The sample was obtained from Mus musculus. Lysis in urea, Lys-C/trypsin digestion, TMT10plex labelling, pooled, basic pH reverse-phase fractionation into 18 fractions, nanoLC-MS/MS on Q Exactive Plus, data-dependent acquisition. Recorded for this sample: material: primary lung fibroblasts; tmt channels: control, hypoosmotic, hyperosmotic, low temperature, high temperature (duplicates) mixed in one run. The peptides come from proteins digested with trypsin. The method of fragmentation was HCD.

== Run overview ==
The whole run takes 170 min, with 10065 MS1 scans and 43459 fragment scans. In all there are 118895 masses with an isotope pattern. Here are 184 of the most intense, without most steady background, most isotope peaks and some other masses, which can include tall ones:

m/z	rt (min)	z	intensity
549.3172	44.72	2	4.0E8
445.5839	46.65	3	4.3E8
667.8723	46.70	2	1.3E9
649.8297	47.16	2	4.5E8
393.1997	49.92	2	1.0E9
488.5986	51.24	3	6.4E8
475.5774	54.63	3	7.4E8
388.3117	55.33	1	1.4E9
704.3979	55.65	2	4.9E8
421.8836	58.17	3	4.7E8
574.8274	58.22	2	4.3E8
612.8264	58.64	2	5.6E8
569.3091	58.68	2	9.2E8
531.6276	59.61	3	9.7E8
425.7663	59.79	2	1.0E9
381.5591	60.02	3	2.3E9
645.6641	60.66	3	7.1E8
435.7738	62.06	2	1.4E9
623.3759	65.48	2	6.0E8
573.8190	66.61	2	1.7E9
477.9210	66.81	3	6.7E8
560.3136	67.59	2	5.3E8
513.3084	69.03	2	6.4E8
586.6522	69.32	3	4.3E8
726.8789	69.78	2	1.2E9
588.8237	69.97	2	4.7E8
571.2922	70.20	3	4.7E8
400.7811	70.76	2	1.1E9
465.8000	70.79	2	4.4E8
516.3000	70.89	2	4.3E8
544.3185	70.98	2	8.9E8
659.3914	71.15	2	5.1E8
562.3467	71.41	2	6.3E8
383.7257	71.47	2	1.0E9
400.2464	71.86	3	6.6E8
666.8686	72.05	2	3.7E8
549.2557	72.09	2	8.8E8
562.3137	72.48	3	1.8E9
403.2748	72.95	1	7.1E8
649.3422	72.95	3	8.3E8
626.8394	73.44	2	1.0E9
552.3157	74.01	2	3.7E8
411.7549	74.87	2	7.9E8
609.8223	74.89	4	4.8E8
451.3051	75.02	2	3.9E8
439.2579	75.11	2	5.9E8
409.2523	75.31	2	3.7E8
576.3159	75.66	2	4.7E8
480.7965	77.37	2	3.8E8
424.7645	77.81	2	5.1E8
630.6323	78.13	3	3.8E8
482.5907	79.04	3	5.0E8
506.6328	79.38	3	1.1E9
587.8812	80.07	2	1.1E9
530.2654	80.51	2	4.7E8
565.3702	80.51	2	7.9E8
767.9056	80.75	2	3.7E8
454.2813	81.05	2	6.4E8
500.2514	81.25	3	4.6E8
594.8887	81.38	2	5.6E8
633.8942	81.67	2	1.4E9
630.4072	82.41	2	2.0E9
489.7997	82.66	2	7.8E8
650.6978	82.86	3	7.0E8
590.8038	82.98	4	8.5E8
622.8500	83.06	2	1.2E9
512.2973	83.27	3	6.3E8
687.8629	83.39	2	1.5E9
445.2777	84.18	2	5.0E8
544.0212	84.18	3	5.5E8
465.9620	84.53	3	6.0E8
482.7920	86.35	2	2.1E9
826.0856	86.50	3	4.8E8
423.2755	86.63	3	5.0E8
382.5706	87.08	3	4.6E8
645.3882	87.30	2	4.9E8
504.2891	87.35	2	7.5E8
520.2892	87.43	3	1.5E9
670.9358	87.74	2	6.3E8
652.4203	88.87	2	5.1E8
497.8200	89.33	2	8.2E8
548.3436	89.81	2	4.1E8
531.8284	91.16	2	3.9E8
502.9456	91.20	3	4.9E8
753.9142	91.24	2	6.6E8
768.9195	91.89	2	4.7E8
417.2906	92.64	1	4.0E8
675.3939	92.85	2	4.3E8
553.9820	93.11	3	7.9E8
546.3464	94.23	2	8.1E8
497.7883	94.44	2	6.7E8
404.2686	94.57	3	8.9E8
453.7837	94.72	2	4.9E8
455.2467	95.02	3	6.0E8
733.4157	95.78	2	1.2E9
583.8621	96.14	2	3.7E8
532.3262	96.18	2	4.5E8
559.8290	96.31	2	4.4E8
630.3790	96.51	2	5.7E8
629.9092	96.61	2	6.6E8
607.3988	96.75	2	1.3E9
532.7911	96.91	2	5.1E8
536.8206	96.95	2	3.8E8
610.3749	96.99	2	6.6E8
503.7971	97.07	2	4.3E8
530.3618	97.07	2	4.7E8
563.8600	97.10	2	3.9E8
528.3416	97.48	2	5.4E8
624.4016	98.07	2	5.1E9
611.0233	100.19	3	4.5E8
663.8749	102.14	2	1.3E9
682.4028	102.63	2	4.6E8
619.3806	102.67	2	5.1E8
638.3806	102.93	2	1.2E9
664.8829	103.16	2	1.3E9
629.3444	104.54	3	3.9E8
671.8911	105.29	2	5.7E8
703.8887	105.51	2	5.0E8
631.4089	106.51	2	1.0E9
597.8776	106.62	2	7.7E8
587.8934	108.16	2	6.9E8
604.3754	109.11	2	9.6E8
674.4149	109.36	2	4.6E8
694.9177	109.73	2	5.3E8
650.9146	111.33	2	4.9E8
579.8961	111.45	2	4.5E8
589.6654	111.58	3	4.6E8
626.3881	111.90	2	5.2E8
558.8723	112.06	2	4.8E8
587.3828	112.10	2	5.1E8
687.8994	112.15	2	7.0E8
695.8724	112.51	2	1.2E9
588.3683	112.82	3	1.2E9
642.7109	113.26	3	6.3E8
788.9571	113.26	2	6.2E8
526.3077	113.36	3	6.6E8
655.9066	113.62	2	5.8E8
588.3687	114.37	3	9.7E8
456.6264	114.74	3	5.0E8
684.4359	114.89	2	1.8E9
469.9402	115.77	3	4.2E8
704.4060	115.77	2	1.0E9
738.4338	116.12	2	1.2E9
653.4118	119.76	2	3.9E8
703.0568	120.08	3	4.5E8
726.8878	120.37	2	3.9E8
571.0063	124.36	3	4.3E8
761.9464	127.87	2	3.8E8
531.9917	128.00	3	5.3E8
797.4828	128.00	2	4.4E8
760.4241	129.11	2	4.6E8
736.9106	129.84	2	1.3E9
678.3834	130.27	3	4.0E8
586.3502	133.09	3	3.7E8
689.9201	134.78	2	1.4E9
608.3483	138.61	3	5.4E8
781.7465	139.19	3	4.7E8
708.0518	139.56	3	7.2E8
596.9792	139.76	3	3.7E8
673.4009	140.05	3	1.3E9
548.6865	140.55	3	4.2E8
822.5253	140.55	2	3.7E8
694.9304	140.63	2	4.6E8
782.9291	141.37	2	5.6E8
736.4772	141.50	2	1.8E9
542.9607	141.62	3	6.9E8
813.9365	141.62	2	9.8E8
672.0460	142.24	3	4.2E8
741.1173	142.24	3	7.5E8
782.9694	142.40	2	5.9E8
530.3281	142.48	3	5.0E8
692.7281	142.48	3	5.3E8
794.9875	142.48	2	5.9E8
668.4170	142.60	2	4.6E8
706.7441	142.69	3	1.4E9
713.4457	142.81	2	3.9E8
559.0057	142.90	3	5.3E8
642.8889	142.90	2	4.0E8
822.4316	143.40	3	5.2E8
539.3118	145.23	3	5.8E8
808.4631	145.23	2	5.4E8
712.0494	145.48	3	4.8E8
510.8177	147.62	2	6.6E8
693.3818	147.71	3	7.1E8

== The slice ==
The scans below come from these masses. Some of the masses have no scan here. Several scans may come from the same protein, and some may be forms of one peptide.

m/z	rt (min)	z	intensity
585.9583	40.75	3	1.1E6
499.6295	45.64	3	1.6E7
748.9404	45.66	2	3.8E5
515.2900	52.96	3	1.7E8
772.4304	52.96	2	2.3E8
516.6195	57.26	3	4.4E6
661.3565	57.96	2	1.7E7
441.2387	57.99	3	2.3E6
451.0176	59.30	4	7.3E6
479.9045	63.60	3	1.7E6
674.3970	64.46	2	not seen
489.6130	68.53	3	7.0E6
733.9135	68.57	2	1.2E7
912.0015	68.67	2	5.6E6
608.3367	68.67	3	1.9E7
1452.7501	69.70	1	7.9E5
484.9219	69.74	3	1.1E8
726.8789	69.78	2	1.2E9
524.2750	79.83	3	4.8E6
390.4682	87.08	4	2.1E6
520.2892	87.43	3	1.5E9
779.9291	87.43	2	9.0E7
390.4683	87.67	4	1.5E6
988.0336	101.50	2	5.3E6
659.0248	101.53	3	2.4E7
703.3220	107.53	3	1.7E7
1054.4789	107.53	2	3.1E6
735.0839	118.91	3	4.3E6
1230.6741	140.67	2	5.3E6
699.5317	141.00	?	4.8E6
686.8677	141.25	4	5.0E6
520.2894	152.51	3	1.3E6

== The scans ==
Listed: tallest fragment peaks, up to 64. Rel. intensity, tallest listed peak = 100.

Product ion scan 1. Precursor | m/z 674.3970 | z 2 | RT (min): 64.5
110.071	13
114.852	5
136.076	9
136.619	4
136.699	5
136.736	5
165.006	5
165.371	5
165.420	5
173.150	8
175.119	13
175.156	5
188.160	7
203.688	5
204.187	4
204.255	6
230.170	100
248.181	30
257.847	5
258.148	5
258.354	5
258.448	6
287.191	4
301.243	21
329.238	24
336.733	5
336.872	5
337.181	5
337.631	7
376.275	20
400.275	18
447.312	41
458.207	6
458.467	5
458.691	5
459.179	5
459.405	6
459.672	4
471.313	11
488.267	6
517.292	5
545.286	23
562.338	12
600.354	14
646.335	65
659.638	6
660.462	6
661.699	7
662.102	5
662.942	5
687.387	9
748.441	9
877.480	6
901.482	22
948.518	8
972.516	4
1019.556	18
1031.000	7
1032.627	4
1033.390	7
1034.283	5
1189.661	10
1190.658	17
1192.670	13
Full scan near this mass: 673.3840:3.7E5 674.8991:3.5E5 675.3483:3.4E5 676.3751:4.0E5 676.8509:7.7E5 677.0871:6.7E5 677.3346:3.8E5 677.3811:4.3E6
Proposed peptide: (+229.16)-VAAESVDAK(+229.16) - secure, 99%
Source protein: Cdc42-interacting protein 4 (Trip10, Q8CJ53)
Assignments:
cleaved tag	230.17
a1+	301.24
b1+	329.24
y1+	376.28
b2+	400.28
y2+	447.31
b3+	471.31
y3+	562.34
b4+	600.35
b5+	687.39
y5+	748.44
y6+	877.48
b7+	901.48
y7+	948.52
b8+	972.52
y8+	1019.56

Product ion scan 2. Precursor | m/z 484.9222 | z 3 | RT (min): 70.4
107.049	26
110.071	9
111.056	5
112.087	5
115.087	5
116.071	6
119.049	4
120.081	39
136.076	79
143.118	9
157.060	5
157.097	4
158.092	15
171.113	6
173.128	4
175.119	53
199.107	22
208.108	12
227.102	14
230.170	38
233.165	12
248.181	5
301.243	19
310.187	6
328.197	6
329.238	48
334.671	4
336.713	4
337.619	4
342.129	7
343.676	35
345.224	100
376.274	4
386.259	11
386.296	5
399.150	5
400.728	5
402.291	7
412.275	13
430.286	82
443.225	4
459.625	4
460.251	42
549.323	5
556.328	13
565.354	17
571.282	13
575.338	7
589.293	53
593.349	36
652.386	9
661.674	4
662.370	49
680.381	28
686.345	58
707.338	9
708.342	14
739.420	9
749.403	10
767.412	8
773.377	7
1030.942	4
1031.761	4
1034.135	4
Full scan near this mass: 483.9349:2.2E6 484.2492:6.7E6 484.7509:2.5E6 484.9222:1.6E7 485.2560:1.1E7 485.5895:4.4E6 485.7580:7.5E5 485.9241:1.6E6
Proposed peptide: (+229.16)-VTYSSPEDGIR - secure, 99%
Source protein: Fibronectin (Fn1, P11276)
Assignments:
Imm-R-NH3	112.09
Imm-Y	136.08
internal-GI-CO	143.12
y1-NH3+	158.09
internal-GI	171.11
y1+	175.12
internal-PE-CO	199.11
internal-PE	227.10
cleaved tag	230.17
a1+	301.24
y3-NH3+	328.20
b1+	329.24
y6-H2O++	334.67
internal-PED	342.13
y6++	343.68
y3+	345.22
internal-PEDG	399.15
a2+	402.29
b2-H2O+	412.28
b2+	430.29
y4-NH3+	443.23
y4+	460.25
a3+	565.35
y5-H2O+	571.28
b3-H2O+	575.34
y5+	589.29
b3+	593.35
a4+	652.39
b4-H2O+	662.37
b4+	680.38
y6+	686.35
a5+	739.42
b5-H2O+	749.40
b5+	767.41
y7+	773.38

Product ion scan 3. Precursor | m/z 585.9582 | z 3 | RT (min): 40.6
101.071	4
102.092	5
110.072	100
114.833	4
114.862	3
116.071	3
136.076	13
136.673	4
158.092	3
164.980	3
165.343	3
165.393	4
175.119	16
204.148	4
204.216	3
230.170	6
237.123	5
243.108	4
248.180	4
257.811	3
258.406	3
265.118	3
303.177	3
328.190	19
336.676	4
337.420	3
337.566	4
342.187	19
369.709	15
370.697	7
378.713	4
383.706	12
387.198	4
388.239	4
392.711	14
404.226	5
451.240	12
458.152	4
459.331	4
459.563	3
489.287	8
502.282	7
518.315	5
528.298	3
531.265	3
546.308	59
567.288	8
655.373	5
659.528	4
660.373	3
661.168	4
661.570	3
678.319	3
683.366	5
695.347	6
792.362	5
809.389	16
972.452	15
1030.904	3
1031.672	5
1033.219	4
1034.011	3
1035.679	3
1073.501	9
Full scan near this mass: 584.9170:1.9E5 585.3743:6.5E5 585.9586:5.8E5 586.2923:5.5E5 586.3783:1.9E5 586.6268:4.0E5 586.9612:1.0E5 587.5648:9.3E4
Proposed peptide: (+229.16)-GTTGHTYNQYTQR - secure, 99%
Source protein: Fibronectin (Fn1, P11276)
Assignments:
Imm-Q	101.07
Imm-H	110.07
Imm-Y	136.08
y1-NH3+	158.09
y1+	175.12
cleaved tag	230.17
internal-TY-CO	237.12
internal-NQ	243.11
internal-TY	265.12
y2+	303.18
b5++	342.19
b6-H2O++	383.71
y3-NH3+	387.20
b2+	388.24
b6++	392.71
y3+	404.23
b3+	489.29
a4+	518.32
b4-H2O+	528.30
b8++	531.27
b4+	546.31
y4+	567.29
a5+	655.37
y5-NH3+	678.32
b5+	683.37
y5+	695.35
y6-NH3+	792.36
y6+	809.39
y7+	972.45
y8+	1073.50

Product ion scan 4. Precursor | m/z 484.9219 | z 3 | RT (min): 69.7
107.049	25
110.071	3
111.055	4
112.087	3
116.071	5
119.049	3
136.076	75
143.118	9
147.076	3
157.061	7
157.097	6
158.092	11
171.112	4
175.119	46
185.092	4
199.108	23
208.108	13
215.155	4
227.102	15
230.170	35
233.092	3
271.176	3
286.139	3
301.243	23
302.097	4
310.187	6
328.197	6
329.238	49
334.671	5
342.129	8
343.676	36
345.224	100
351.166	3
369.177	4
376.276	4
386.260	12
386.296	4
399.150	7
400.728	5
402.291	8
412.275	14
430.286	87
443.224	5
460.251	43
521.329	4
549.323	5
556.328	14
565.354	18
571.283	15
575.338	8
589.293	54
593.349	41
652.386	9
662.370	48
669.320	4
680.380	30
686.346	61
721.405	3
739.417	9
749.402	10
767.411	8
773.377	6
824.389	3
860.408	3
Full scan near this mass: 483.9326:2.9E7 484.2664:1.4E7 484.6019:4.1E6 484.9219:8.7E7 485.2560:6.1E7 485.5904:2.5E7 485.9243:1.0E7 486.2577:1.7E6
The same precursor as scan 2. Shared peaks include that scan's b5+, y1+, y3+, y4+, y5+, y6+, y6++ and y7+.
Proposed peptide: (+229.16)-VTYSSPEDGIR - secure, 99%
Source protein: Fibronectin (Fn1, P11276)
Assignments:
Imm-R-NH3	112.09
Imm-Y	136.08
internal-GI-CO	143.12
internal-SP-CO	157.10
y1-NH3+	158.09
internal-GI	171.11
y1+	175.12
internal-SP	185.09
internal-PE-CO	199.11
internal-PE	227.10
cleaved tag	230.17
y2-NH3+	271.18
internal-DGI	286.14
a1+	301.24
internal-EDG	302.10
y3-NH3+	328.20
b1+	329.24
y6-H2O++	334.67
internal-PED	342.13
y6++	343.68
y3+	345.22
internal-PEDG	399.15
a2+	402.29
b2-H2O+	412.28
b2+	430.29
y4-NH3+	443.22
y4+	460.25
a3+	565.35
y5-H2O+	571.28
b3-H2O+	575.34
y5+	589.29
b3+	593.35
a4+	652.39
b4-H2O+	662.37
y6-NH3+	669.32
b4+	680.38
y6+	686.35
a5+	739.42
b5-H2O+	749.40
b5+	767.41
y7+	773.38
y8+	860.41

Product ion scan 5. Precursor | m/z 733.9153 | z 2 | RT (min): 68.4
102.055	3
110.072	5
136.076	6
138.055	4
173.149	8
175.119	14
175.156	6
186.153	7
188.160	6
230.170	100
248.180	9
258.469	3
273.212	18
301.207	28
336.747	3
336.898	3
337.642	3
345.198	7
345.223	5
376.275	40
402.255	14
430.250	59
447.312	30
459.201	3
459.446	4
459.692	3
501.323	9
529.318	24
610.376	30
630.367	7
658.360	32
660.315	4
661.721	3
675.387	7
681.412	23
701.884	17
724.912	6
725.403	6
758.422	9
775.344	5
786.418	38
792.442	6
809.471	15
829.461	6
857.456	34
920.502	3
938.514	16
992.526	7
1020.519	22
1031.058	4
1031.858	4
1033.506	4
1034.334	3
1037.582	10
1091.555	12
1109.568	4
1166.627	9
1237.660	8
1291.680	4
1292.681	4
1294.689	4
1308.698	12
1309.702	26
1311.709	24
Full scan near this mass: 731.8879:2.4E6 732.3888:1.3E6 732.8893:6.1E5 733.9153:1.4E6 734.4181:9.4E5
Proposed peptide: (+229.16)-AEVEQAYAK(+229.16) - secure, 99%
Source protein: Cdc42-interacting protein 4 (Trip10, Q8CJ53)
Assignments:
Imm-E	102.06
Imm-Y	136.08
cleaved tag	230.17
a1+	273.21
b1+	301.21
y1+	376.28
a2+	402.26
b2+	430.25
y2+	447.31
a3+	501.32
b3+	529.32
y3+	610.38
a4+	630.37
b4+	658.36
y4+	681.41
p-H2O++	724.91
p-NH3++	725.40
a5+	758.42
b5+	786.42
y5-NH3+	792.44
y5+	809.47
a6+	829.46
b6+	857.46
y6-H2O+	920.50
y6+	938.51
a7+	992.53
b7+	1020.52
y7+	1037.58
b8+	1091.56
y8+	1166.63

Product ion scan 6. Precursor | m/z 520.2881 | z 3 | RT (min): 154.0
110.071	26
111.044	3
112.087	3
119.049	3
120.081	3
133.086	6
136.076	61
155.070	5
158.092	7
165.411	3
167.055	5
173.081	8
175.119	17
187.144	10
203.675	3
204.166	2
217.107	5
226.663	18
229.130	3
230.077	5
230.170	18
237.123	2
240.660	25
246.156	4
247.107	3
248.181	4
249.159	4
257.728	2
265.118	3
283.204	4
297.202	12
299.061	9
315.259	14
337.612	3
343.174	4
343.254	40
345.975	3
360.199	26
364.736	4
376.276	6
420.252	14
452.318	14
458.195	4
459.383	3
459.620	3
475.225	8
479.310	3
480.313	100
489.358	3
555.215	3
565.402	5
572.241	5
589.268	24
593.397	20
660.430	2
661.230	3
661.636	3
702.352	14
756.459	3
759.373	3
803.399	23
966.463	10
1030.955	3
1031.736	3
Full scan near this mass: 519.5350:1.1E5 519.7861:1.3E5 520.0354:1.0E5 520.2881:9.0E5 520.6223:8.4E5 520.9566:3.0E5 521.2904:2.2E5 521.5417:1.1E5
Proposed peptide: (+229.16)-IHLYTLNDNAR - secure, 99%
Source protein: Fibronectin (Fn1, P11276)
Assignments:
Imm-H	110.07
Imm-R-NH3	112.09
Imm-Y	136.08
y1-NH3+	158.09
y1+	175.12
y2-NH3+	229.13
internal-ND	230.08
cleaved tag	230.17
internal-YT-CO	237.12
b2++	240.66
y2+	246.16
internal-YT-H2O	247.11
internal-YT	265.12
b3++	297.20
a1+	315.26
y3-NH3+	343.17
b1+	343.25
y3+	360.20
b5-H2O++	420.25
a2+	452.32
y4-NH3+	458.20
y4+	475.23
b2+	480.31
a3+	565.40
y5-NH3+	572.24
y5+	589.27
b3+	593.40
y6+	702.35
b4+	756.46
y7+	803.40
y8+	966.46

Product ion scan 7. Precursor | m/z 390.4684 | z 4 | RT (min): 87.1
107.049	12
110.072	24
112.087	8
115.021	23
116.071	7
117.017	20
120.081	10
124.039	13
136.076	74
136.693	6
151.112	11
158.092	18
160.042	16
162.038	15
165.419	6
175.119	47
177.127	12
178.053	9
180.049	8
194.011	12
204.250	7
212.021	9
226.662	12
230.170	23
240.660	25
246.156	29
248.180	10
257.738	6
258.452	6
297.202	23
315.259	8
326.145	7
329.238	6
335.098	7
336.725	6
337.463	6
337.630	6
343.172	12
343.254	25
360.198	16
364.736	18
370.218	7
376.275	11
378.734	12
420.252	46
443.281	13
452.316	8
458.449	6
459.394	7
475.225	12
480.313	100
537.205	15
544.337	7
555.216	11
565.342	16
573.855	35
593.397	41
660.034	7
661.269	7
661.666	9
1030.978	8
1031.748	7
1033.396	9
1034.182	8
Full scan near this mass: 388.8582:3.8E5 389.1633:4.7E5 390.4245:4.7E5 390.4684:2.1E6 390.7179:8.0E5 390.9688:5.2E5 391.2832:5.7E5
Same neutral mass as scan 6, in a different charge state, but 67 min earlier. Recurring here: that scan's b2+, b2++, b3+, b3++, y1+, y2+, y3+ and y4+.
Proposed peptide: (+229.16)-IHLYTLNDNAR - secure, 99%
Source protein: Fibronectin (Fn1, P11276)
Assignments:
Imm-H	110.07
Imm-R-NH3	112.09
Imm-Y	136.08
y1-NH3+	158.09
y1+	175.12
cleaved tag	230.17
b2++	240.66
y2+	246.16
b3++	297.20
a1+	315.26
y3-NH3+	343.17
b1+	343.25
y3+	360.20
b4++	378.73
b5-H2O++	420.25
a2+	452.32
y4+	475.23
b2+	480.31
b3+	593.40

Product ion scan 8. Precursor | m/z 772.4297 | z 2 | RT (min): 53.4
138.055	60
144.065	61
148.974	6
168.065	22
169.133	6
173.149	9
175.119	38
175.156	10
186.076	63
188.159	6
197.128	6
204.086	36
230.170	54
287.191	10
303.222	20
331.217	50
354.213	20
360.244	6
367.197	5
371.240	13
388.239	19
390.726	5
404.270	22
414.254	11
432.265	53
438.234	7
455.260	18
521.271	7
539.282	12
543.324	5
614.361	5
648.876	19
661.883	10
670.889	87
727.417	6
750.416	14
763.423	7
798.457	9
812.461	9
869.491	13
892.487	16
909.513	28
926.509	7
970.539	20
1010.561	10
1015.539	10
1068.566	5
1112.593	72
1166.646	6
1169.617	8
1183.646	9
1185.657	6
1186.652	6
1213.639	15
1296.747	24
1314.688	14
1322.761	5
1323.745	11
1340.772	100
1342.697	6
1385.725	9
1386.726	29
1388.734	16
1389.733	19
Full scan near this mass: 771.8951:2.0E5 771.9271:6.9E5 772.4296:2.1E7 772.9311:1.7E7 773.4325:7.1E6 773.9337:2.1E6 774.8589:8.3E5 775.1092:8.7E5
Proposed peptide: (+229.16)-TTPPTAATPVR and O-linked sugar of composition HexNAc1 (+203.079 Da), position not fixed by the fragments - probable, 90%
Source protein: Fibronectin (Fn1, P11276)
Assignments:
HexNAc fragment	138.06
HexNAc fragment	144.07
HexNAc-2H2O	168.07
internal-PV-CO	169.13
y1+	175.12
HexNAc-H2O	186.08
internal-PV	197.13
HexNAc	204.09
cleaved tag	230.17
a1+	303.22
b1+	331.22
y3-NH3+	354.21
internal-PPTA	367.20
y3+	371.24
a2+	404.27
b2-H2O+	414.25
b2+	432.27
internal-PPTAA	438.23
y9++	455.26
internal-PPTAAT	539.28
y5+	543.32
y6+	614.36
Y0++	670.89
b5+	727.42
b6+	798.46
y8+	812.46
b7+	869.49
y9-NH3+	892.49
y9+	909.51
b8+	970.54
y10+	1010.56
Y0+	1340.77

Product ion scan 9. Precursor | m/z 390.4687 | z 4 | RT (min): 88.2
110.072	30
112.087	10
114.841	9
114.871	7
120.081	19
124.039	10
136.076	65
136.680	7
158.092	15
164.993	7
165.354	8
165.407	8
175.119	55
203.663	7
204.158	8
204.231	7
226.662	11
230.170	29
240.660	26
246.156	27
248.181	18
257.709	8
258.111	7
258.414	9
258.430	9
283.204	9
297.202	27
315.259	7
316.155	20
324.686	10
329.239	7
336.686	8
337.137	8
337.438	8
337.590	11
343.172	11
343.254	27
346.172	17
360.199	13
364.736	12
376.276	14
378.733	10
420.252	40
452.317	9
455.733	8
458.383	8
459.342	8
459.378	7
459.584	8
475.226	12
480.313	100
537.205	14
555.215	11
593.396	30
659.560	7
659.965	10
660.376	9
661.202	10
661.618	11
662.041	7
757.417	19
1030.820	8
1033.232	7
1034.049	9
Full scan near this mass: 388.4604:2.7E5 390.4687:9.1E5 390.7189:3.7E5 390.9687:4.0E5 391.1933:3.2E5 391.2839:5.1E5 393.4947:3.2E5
Same precursor as scan 7. The peaks in common include scan 7's b2++, b3+, b3++, b4++, y1+, y2+, y3+ and y4+.
Proposed peptide: (+229.16)-IHLYTLNDNAR - secure, 99%
Source protein: Fibronectin (Fn1, P11276)
Assignments:
Imm-H	110.07
Imm-R-NH3	112.09
Imm-Y	136.08
y1-NH3+	158.09
y1+	175.12
cleaved tag	230.17
b2++	240.66
y2+	246.16
b3++	297.20
a1+	315.26
y3-NH3+	343.17
b1+	343.25
y3+	360.20
b4++	378.73
b5-H2O++	420.25
a2+	452.32
y4+	475.23
b2+	480.31
b3+	593.40

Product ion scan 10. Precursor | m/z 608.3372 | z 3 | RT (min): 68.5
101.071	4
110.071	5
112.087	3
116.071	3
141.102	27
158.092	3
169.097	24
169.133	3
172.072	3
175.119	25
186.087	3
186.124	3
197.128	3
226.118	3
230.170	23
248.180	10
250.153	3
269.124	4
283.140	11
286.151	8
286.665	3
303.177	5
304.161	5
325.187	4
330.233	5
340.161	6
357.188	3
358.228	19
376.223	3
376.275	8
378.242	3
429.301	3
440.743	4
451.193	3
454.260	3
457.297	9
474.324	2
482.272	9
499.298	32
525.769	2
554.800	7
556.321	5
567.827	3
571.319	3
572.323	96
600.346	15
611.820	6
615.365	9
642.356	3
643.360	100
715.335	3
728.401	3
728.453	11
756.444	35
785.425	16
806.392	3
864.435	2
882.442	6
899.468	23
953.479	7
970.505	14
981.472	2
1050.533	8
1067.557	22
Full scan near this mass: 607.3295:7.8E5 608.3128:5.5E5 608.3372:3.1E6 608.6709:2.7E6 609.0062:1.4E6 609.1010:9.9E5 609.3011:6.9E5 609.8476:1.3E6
Proposed peptide: (+229.16)-QVDAIPANGQTPVQR - secure, 99%
Source protein: Fibronectin (Fn1, P11276)
Assignments:
Imm-Q	101.07
Imm-R-NH3	112.09
internal-PA-CO	141.10
y1-NH3+	158.09
internal-PA	169.10
internal-PV-CO	169.13
internal-NG	172.07
y1+	175.12
internal-AN	186.09
internal-PV	197.13
cleaved tag	230.17
y4++	250.15
internal-PAN	283.14
y2-NH3+	286.15
y2+	303.18
internal-PVQ	325.19
a1+	330.23
internal-PANG	340.16
b1+	358.23
a2+	429.30
b2+	457.30
y4-NH3+	482.27
y4+	499.30
y10-NH3++	525.77
b3+	572.32
y5+	600.35
a4+	615.37
b4+	643.36
y6+	728.40
a5+	728.45
b5+	756.44
y7+	785.43
y8-NH3+	882.44
y8+	899.47
y9-NH3+	953.48
y9+	970.51
y10-NH3+	1050.53
y10+	1067.56

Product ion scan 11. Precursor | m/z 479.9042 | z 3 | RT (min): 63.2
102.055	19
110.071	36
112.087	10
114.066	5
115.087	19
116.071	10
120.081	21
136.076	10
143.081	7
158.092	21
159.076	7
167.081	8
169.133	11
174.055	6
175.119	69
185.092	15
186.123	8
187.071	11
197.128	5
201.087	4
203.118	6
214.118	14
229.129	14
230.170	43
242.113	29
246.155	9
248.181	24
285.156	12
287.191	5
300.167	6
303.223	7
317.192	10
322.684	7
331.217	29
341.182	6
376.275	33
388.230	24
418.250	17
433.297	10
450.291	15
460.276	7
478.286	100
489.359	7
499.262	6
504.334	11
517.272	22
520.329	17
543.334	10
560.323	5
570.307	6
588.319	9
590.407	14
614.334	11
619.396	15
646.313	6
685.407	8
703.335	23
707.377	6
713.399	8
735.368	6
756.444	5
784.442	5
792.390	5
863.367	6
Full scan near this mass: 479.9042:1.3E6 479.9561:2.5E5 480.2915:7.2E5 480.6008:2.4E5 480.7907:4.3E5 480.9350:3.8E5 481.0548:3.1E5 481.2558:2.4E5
Proposed peptide: (+229.16)-TFPC(+57.02)GEEAAAR - secure, 99%
Source protein: 182 kDa tankyrase-1-binding protein (Tnks1bp1, P58871)
Assignments:
Imm-E	102.06
Imm-R-NH3	112.09
internal-AA-CO	115.09
Imm-F	120.08
internal-AA	143.08
y1-NH3+	158.09
internal-GE-CO	159.08
y1+	175.12
internal-GE	187.07
internal-EA	201.09
internal-AAA	214.12
y2-NH3+	229.13
cleaved tag	230.17
y2+	246.16
y3-NH3+	300.17
a1+	303.22
y3+	317.19
b1+	331.22
y4+	388.23
a2+	450.29
b2-H2O+	460.28
b2+	478.29
y5-H2O+	499.26
y5+	517.27
y6+	646.31
y7+	703.34
a4+	707.38
b4+	735.37
b5+	792.39
y8+	863.37

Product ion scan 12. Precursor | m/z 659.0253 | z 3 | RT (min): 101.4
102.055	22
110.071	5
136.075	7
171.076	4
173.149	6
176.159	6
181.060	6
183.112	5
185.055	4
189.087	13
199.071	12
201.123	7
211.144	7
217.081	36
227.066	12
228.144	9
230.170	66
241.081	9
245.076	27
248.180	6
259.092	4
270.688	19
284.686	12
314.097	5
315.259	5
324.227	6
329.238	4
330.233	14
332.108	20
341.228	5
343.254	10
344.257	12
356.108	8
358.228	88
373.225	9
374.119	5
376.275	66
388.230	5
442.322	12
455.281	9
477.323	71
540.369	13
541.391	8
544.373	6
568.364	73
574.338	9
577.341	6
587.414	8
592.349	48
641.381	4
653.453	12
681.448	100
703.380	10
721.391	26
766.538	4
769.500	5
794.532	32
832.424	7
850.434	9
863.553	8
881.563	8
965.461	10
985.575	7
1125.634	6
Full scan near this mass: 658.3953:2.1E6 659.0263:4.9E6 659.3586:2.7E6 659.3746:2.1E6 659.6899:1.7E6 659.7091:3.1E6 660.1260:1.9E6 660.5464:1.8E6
Proposed peptide: (+229.16)-QPLLLSEDEEDTK(+229.16) - secure, 99%
Source protein: Eukaryotic translation initiation factor 3 subunit C (Eif3c, Q8R1B4)
Assignments:
Imm-E	102.06
internal-LS-H2O	183.11
internal-SE-CO	189.09
internal-SE-H2O	199.07
internal-LS	201.12
internal-PL	211.14
internal-SE	217.08
internal-ED-H2O	227.07
cleaved tag	230.17
internal-EE-H2O	241.08
internal-ED	245.08
internal-EE	259.09
internal-SED-H2O	314.10
internal-PLL	324.23
a1+	330.23
internal-SED	332.11
internal-EDE-H2O	356.11
b1+	358.23
internal-EDE	374.12
y1+	376.28
b2+	455.28
y2+	477.32
a3+	540.37
b3+	568.36
y3-H2O+	574.34
y3+	592.35
a4+	653.45
b4+	681.45
y4-H2O+	703.38
y4+	721.39
a5+	766.54
b5+	794.53
y5-H2O+	832.42
y5+	850.43
b6-H2O+	863.55
b6+	881.56
y6+	965.46
b8+	1125.63

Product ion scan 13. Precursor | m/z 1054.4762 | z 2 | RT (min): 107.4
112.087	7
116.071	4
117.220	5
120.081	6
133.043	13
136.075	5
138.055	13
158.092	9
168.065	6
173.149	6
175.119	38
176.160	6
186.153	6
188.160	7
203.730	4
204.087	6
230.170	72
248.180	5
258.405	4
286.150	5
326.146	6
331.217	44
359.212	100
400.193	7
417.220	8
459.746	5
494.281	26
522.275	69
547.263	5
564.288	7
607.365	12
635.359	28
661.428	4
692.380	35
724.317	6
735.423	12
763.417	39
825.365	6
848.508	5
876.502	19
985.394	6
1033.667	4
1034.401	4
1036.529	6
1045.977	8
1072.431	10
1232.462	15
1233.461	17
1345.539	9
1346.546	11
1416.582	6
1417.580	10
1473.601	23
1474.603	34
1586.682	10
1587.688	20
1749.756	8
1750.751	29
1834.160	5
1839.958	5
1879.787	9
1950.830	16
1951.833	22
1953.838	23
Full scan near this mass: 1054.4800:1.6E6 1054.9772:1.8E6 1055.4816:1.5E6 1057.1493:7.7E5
Proposed peptide: (+229.16)-EYLGAIC(+57.02)SC(+57.02)TC(+57.02)FGGQR - secure, 99%
Source protein: Fibronectin (Fn1, P11276)
Assignments:
Imm-R-NH3	112.09
Imm-F	120.08
Imm-C(cam)	133.04
Imm-Y	136.08
y1-NH3+	158.09
y1+	175.12
cleaved tag	230.17
y2-NH3+	286.15
a1+	331.22
b1+	359.21
y4-NH3+	400.19
y4+	417.22
a2+	494.28
b2+	522.28
y5-NH3+	547.26
y5+	564.29
a3+	607.37
b3+	635.36
b4+	692.38
y6+	724.32
a5+	735.42
b5+	763.42
y7+	825.37
a6+	848.51
b6+	876.50
y8+	985.39
b7+	1036.53
y9+	1072.43
y10+	1232.46
y10+ 13C	1233.46
y11+	1345.54
y11+ 13C	1346.55
y12+	1416.58
y13+	1473.60
y13+ 13C	1474.60
y14+	1586.68
y15+	1749.76

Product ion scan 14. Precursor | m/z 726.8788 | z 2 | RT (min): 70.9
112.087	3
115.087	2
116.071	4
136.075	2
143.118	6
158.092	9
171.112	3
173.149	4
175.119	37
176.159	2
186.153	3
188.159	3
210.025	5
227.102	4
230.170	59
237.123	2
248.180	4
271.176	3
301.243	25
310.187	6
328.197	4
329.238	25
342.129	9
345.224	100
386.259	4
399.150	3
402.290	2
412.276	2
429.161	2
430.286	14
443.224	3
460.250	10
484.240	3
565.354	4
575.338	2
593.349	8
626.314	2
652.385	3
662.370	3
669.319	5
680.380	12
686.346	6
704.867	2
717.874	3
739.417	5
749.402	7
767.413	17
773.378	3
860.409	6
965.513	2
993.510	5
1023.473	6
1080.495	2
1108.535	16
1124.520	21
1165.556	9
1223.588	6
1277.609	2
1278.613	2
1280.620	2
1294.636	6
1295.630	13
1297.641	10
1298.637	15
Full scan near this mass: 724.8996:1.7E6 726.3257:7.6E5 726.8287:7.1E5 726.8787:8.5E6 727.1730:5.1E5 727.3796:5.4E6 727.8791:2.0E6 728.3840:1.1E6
The same neutral mass as scan 4, in a different charge state. The peaks in common include that scan's b4+, b5+, y1+, y3+, y4+, y6+, y7+ and y8+.
Proposed peptide: (+229.16)-VTYSSPEDGIR - secure, 99%
Source protein: Fibronectin (Fn1, P11276)
Assignments:
Imm-R-NH3	112.09
Imm-Y	136.08
internal-GI-CO	143.12
y1-NH3+	158.09
internal-GI	171.11
y1+	175.12
internal-PE	227.10
cleaved tag	230.17
y2-NH3+	271.18
a1+	301.24
y3-NH3+	328.20
b1+	329.24
internal-PED	342.13
y3+	345.22
internal-PEDG	399.15
a2+	402.29
b2-H2O+	412.28
internal-SPED	429.16
b2+	430.29
y4-NH3+	443.22
y4+	460.25
a3+	565.35
b3-H2O+	575.34
b3+	593.35
a4+	652.39
b4-H2O+	662.37
y6-NH3+	669.32
b4+	680.38
y6+	686.35
p-H2O++	717.87
a5+	739.42
b5-H2O+	749.40
b5+	767.41
y7+	773.38
y8+	860.41
a7+	965.51
b7+	993.51
y9+	1023.47
b8+	1108.54
y10+	1124.52
b9+	1165.56

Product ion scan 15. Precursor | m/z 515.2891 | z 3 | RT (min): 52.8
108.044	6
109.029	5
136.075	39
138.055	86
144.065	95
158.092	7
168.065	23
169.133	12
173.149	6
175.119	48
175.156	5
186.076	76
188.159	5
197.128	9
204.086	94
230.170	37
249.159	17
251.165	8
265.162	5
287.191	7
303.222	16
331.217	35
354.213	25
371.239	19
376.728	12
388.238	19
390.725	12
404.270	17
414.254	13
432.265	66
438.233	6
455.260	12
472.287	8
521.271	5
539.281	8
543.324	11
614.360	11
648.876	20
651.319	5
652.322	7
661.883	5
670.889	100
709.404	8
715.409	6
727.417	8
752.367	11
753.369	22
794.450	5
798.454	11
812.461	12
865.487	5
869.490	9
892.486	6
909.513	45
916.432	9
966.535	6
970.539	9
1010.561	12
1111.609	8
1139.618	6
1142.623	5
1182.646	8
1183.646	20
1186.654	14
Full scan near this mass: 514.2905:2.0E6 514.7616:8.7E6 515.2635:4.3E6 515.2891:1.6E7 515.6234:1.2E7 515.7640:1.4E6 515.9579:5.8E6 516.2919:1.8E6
Proposed peptide: (+229.16)-TTPPTAATPVR with O-linked sugar of composition HexNAc1 (+203.079 Da); the site is not settled - probable, 90%
Source protein: Fibronectin (Fn1, P11276)
Assignments:
HexNAc fragment	138.06
HexNAc fragment	144.07
y1-NH3+	158.09
HexNAc-2H2O	168.07
internal-PV-CO	169.13
y1+	175.12
HexNAc-H2O	186.08
internal-PV	197.13
HexNAc	204.09
cleaved tag	230.17
a1+	303.22
b1+	331.22
y3-NH3+	354.21
y3+	371.24
a2+	404.27
b2-H2O+	414.25
b2+	432.27
internal-PPTAA	438.23
y9++	455.26
y4+	472.29
internal-PPTAAT	539.28
y5+	543.32
y6+	614.36
Y0++	670.89
b5-H2O+	709.40
y7+	715.41
b5+	727.42
y8-H2O+	794.45
b6+	798.45
y8+	812.46
b7+	869.49
y9-NH3+	892.49
y9+	909.51
b8+	970.54
y10+	1010.56

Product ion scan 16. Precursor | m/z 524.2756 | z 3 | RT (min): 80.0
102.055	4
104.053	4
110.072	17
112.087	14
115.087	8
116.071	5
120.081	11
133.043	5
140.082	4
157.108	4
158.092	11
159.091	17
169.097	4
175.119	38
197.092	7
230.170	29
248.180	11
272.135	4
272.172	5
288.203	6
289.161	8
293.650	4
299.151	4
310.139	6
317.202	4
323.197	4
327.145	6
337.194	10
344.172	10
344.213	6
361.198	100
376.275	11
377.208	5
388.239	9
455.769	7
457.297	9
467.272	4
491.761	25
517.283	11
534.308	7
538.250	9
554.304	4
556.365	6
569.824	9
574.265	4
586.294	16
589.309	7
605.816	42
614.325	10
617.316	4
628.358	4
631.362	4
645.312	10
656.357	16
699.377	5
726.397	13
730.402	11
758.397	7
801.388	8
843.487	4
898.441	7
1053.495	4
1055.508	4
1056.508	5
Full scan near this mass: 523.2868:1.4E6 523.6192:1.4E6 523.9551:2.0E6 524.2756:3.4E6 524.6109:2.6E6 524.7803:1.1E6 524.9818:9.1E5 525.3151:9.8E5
Proposed peptide: (+229.16)-SAERPPDLDWR - secure, 99%
Source protein: TRIO and F-actin-binding protein (Triobp, Q99KW3)
Assignments:
Imm-E	102.06
Imm-R-NH3	112.09
y1-H2O+	157.11
y1-NH3+	158.09
Imm-W	159.09
y1+	175.12
cleaved tag	230.17
internal-PPD	310.14
b1+	317.20
b4++	337.19
y2-NH3+	344.17
y2+	361.20
b5-NH3++	377.21
b2+	388.24
b7++	491.76
b3+	517.28
internal-PPDLD	538.25
y4+	589.31
b9++	605.82
b4-NH3+	656.36
y6+	801.39
y7+	898.44

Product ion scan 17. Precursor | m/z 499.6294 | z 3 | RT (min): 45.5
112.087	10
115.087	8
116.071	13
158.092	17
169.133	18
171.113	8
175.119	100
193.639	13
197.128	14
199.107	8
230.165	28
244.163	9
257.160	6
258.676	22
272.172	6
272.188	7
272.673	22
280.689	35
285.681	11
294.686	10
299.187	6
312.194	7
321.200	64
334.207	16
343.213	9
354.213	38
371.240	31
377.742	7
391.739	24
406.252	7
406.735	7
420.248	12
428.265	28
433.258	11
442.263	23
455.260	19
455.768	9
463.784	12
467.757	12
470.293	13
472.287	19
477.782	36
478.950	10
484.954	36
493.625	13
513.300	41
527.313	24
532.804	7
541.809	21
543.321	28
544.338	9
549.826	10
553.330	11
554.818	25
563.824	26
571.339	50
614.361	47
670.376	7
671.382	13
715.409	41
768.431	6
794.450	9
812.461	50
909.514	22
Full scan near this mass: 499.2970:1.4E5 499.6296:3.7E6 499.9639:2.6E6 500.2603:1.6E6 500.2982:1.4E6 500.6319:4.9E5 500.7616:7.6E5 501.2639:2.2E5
Proposed peptide: (+229.16)-RTTPPTAATPVR - secure, 99%
Source protein: Fibronectin (Fn1, P11276)
Assignments:
Imm-R-NH3	112.09
y1-NH3+	158.09
internal-PV-CO	169.13
internal-TP-CO	171.11
y1+	175.12
b1++	193.64
internal-PV	197.13
internal-TP	199.11
b2++	244.16
y2-NH3+	257.16
b3-H2O++	285.68
b3++	294.69
b4-H2O++	334.21
b4++	343.21
y3-NH3+	354.21
y3+	371.24
b5++	391.74
y8++	406.74
b6-H2O++	433.26
b6++	442.26
y9++	455.26
b2-NH3+	470.29
y4+	472.29
b7++	477.78
p-H2O+++	493.63
b8++	513.30
y5+	543.32
b9-H2O++	554.82
b9++	563.82
b3-NH3+	571.34
y6+	614.36
y7+	715.41
y8-H2O+	794.45
y8+	812.46
y9+	909.51

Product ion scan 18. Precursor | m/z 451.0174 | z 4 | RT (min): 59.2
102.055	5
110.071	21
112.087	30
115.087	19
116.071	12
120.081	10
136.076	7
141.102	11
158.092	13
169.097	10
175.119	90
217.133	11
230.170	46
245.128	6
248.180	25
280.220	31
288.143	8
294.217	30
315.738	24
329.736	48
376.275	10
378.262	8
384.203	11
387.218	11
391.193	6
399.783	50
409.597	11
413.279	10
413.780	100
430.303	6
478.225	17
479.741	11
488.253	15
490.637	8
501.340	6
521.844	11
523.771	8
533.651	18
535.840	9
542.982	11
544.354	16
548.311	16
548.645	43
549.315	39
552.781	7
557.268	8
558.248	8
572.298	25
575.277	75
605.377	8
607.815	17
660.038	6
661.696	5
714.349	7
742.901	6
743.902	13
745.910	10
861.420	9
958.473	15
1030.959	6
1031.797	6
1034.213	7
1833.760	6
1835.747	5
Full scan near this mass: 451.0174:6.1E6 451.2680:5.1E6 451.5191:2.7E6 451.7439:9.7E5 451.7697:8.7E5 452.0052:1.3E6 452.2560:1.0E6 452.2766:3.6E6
Proposed peptide: (+229.16)-K(+229.16)APAPFRPSSER - secure, 99%
Source protein: 182 kDa tankyrase-1-binding protein (Tnks1bp1, P58871)
Assignments:
Imm-E	102.06
Imm-R-NH3	112.09
Imm-F	120.08
internal-AP-CO	141.10
y1-NH3+	158.09
internal-AP	169.10
y1+	175.12
internal-PF-CO	217.13
cleaved tag	230.17
internal-PF	245.13
y5++	288.14
b1++	294.22
b2++	329.74
b3++	378.26
y3+	391.19
b7+++	409.60
b4++	413.78
y4+	478.23
y8-NH3++	479.74
y8++	488.25
y9++	523.77
b6++	535.84
b11+++	542.98
y5-H2O+	557.27
y5-NH3+	558.25
y10++	572.30
y5+	575.28
b7-NH3++	605.38
y11++	607.82
y6-NH3+	714.35
y7-NH3+	861.42
y8-NH3+	958.47

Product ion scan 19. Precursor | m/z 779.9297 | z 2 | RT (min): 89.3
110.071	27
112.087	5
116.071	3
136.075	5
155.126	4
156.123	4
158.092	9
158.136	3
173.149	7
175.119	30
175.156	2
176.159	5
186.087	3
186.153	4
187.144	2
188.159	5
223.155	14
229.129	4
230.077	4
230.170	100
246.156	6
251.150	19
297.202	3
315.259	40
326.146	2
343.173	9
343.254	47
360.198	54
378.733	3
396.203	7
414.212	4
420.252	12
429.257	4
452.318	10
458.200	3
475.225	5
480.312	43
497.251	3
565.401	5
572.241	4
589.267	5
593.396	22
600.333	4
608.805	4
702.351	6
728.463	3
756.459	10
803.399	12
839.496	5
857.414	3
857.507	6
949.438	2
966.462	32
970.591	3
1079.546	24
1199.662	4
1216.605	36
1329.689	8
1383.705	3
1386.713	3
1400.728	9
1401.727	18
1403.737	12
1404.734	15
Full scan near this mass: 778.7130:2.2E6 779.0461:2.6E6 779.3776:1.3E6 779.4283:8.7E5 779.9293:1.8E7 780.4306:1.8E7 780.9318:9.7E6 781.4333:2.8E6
Same neutral mass as scan 7, in a different charge state, but 2 min later. Recurring here: scan 7's b1+, b2+, b3+, y1+, y2+, y3+ and y4+.
Proposed peptide: (+229.16)-IHLYTLNDNAR - secure, 99%
Source protein: Fibronectin (Fn1, P11276)
Assignments:
Imm-H	110.07
Imm-R-NH3	112.09
Imm-Y	136.08
y1-NH3+	158.09
y1+	175.12
internal-NA	186.09
internal-HL-CO	223.16
y2-NH3+	229.13
internal-ND	230.08
cleaved tag	230.17
y2+	246.16
internal-HL	251.15
a1+	315.26
y3-NH3+	343.17
b1+	343.25
y3+	360.20
internal-HLY	414.21
b5-H2O++	420.25
b5++	429.26
a2+	452.32
y4-NH3+	458.20
y4+	475.23
b2+	480.31
a3+	565.40
y5-NH3+	572.24
y5+	589.27
b3+	593.40
b8++	600.33
y10++	608.81
y6+	702.35
a4+	728.46
b4+	756.46
y7+	803.40
b5-H2O+	839.50
b5+	857.51
y8-NH3+	949.44
y8+	966.46
b6+	970.59
y9+	1079.55
b8+	1199.66
y10+	1216.61

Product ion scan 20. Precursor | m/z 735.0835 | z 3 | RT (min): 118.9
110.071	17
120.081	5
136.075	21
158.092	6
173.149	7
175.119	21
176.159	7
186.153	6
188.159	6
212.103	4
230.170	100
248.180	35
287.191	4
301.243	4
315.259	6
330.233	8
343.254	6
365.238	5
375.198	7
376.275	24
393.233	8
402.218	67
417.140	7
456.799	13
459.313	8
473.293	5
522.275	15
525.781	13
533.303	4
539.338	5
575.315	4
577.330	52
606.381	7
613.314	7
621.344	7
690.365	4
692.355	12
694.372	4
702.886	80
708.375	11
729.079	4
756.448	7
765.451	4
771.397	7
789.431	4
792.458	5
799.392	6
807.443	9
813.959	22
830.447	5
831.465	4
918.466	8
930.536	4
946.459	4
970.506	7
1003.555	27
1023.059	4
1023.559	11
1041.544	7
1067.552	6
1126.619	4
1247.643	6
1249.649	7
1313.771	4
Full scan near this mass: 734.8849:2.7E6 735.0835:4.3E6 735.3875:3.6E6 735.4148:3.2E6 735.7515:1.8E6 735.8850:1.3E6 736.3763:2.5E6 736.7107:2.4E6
Proposed peptide: (+229.16)-YEVSVYALK(+229.16)DTLTSR - secure, 99%
Source protein: Fibronectin (Fn1, P11276)
Assignments:
Imm-Y	136.08
y1-NH3+	158.09
y1+	175.12
cleaved tag	230.17
a1+	365.24
b1+	393.23
b2+	522.28
y5+	577.33
b3+	621.34
b4-H2O+	690.37
y6+	692.36
b4+	708.38
p-H2O+++	729.08
b9++	756.45
b5-H2O+	789.43
b5+	807.44
b10++	813.96
b6+	970.51
b7+	1041.54

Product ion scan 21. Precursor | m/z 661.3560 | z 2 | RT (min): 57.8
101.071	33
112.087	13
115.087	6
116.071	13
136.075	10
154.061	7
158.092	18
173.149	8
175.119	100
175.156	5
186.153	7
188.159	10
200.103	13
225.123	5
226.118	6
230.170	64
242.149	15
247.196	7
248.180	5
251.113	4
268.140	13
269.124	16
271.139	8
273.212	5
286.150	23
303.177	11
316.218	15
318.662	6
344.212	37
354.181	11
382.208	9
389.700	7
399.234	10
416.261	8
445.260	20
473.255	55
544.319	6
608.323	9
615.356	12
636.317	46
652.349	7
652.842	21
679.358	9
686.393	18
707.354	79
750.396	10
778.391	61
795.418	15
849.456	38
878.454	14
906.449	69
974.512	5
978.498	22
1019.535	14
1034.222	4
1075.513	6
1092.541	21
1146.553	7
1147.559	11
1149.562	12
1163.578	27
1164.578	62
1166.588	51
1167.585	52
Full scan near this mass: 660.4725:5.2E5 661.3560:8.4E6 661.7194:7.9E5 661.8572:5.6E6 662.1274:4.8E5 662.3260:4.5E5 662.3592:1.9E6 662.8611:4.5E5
Proposed peptide: (+229.16)-NEYAAQLQR - secure, 99%
Source protein: Cdc42-interacting protein 4 (Trip10, Q8CJ53)
Assignments:
Imm-Q	101.07
Imm-R-NH3	112.09
Imm-Y	136.08
y1-NH3+	158.09
y1+	175.12
internal-AQ	200.10
cleaved tag	230.17
internal-QL	242.15
internal-AAQ	271.14
y2-NH3+	286.15
y2+	303.18
a1+	316.22
b1+	344.21
y3-NH3+	399.23
y3+	416.26
a2+	445.26
b2+	473.26
y4+	544.32
a3+	608.32
y5+	615.36
b3+	636.32
p-H2O++	652.35
p-NH3++	652.84
a4+	679.36
y6+	686.39
b4+	707.35
a5+	750.40
b5+	778.39
y7+	849.46
a6+	878.45
b6+	906.45
y8+	978.50
b7+	1019.54

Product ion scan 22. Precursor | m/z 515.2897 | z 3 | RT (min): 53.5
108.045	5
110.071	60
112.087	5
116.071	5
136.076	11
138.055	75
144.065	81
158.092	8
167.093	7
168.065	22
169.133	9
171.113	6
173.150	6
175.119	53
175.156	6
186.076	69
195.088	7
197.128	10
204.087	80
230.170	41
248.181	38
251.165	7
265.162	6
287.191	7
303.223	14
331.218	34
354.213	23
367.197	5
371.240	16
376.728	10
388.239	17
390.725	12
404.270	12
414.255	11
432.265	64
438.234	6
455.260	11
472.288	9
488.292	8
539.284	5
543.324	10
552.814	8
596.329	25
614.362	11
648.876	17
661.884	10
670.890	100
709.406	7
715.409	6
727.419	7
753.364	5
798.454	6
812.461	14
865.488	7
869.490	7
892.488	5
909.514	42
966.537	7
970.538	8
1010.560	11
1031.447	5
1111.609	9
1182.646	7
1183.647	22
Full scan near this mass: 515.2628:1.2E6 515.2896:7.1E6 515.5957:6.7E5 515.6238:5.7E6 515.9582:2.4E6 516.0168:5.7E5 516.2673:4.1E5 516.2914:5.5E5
Proposed peptide: (+229.16)-TTPPTAATPVR, carrying O-linked sugar of composition HexNAc1 (+203.079 Da) at an undetermined site - probable, 90%
Source protein: Fibronectin (Fn1, P11276)
Assignments:
Imm-R-NH3	112.09
HexNAc fragment	138.06
HexNAc fragment	144.07
y1-NH3+	158.09
HexNAc-2H2O	168.07
internal-PV-CO	169.13
y1+	175.12
HexNAc-H2O	186.08
internal-PV	197.13
HexNAc	204.09
cleaved tag	230.17
a1+	303.22
b1+	331.22
y3-NH3+	354.21
internal-PPTA	367.20
y3+	371.24
a2+	404.27
b2-H2O+	414.26
b2+	432.27
internal-PPTAA	438.23
y9++	455.26
y4+	472.29
internal-PPTAAT	539.28
y5+	543.32
y6+	614.36
Y0++	670.89
b5-H2O+	709.41
y7+	715.41
b5+	727.42
b6+	798.45
y8+	812.46
b7+	869.49
y9-NH3+	892.49
y9+	909.51
b8+	970.54
y10+	1010.56

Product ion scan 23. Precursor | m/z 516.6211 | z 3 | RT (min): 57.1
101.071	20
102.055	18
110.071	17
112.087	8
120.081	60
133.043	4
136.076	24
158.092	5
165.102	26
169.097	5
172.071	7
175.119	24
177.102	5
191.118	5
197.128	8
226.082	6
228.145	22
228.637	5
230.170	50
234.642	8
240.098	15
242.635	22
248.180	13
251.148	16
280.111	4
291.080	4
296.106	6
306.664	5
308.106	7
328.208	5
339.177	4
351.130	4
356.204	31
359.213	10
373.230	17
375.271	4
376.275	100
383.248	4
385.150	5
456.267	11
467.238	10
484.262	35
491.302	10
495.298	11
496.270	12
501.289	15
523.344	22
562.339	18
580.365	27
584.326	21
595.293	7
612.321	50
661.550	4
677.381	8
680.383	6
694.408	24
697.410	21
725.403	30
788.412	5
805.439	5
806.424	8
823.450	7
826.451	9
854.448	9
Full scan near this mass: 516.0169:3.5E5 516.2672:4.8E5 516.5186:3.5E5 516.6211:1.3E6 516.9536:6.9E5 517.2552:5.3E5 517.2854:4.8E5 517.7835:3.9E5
Proposed peptide: RAQQQLENGFK(+229.16) - secure, 99%
Source protein: Cdc42-interacting protein 4 (Trip10, Q8CJ53)
Assignments:
Imm-Q	101.07
Imm-E	102.06
Imm-R-NH3	112.09
Imm-F	120.08
internal-NG	172.07
b2+	228.15
cleaved tag	230.17
b4++	242.64
b5++	306.66
a3+	328.21
b3-NH3+	339.18
b3+	356.20
y1+	376.28
a4+	456.27
b4-NH3+	467.24
b4+	484.26
y2+	523.34
y3+	580.37
a5+	584.33
b5-NH3+	595.29
b5+	612.32
y4-NH3+	677.38
y4+	694.41
a6+	697.41
b6+	725.40
y5-H2O+	805.44
y5-NH3+	806.42
y5+	823.45
a7+	826.45
b7+	854.45

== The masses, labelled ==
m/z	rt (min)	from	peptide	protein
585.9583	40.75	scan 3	(+229.16)-GTTGHTYNQYTQR	Fn1
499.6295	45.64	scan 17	(+229.16)-RTTPPTAATPVR	Fn1
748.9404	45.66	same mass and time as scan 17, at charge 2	(+229.16)-RTTPPTAATPVR	Fn1
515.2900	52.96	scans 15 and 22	(+229.16)-TTPPTAATPVR with O-linked sugar of composition HexNAc1 (+203.079 Da); the site is not settled	Fn1
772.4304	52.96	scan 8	(+229.16)-TTPPTAATPVR, carrying O-linked sugar of composition HexNAc1 (+203.079 Da) at an undetermined site	Fn1
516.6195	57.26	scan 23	RAQQQLENGFK(+229.16)	Trip10
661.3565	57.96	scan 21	(+229.16)-NEYAAQLQR	Trip10
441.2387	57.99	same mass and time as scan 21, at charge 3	(+229.16)-NEYAAQLQR	Trip10
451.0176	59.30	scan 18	(+229.16)-K(+229.16)APAPFRPSSER	Tnks1bp1
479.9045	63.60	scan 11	(+229.16)-TFPC(+57.02)GEEAAAR	Tnks1bp1
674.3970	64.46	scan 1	(+229.16)-VAAESVDAK(+229.16)	Trip10
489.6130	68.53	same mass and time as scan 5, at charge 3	(+229.16)-AEVEQAYAK(+229.16)	Trip10
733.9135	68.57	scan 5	(+229.16)-AEVEQAYAK(+229.16)	Trip10
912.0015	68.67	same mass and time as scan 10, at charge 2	(+229.16)-QVDAIPANGQTPVQR	Fn1
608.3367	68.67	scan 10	(+229.16)-QVDAIPANGQTPVQR	Fn1
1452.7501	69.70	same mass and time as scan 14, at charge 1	(+229.16)-VTYSSPEDGIR	Fn1
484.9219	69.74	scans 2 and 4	(+229.16)-VTYSSPEDGIR	Fn1
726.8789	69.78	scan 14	(+229.16)-VTYSSPEDGIR	Fn1
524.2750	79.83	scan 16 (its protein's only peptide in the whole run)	(+229.16)-SAERPPDLDWR	Triobp (rests on one peptide)
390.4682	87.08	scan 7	(+229.16)-IHLYTLNDNAR	Fn1
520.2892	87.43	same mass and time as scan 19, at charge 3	(+229.16)-IHLYTLNDNAR	Fn1
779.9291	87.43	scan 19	(+229.16)-IHLYTLNDNAR	Fn1
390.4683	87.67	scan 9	(+229.16)-IHLYTLNDNAR	Fn1
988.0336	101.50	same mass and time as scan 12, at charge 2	(+229.16)-QPLLLSEDEEDTK(+229.16)	Eif3c
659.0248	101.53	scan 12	(+229.16)-QPLLLSEDEEDTK(+229.16)	Eif3c
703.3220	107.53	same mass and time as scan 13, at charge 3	(+229.16)-EYLGAIC(+57.02)SC(+57.02)TC(+57.02)FGGQR	Fn1
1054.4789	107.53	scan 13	(+229.16)-EYLGAIC(+57.02)SC(+57.02)TC(+57.02)FGGQR	Fn1
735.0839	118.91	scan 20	(+229.16)-YEVSVYALK(+229.16)DTLTSR	Fn1
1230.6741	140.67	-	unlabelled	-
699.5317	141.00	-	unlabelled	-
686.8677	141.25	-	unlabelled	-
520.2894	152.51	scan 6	(+229.16)-IHLYTLNDNAR	Fn1

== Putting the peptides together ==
- Scans 1, 5, 21 and 23: 4 peptides of Cdc42-interacting protein 4 (Trip10, Q8CJ53). These scans cover residues 36-44, 122-132, 188-196 and 254-262 of its 603 residues.
- Scans 2, 3, 4, 6, 7, 8, 9, 10, 13, 14, 15, 17, 19, 20 and 22: 8 peptides of Fibronectin (Fn1, P11276). These scans cover residues 1754-1764, 1878-1892, 1935-1949, 1971-1981, 2149-2160, 2401-2416 and 2435-2447 of its 2477 residues.
- Scans 11 and 18: 2 peptides of 182 kDa tankyrase-1-binding protein (Tnks1bp1, P58871). These scans cover residues 144-155 and 403-413 of its 1720 residues.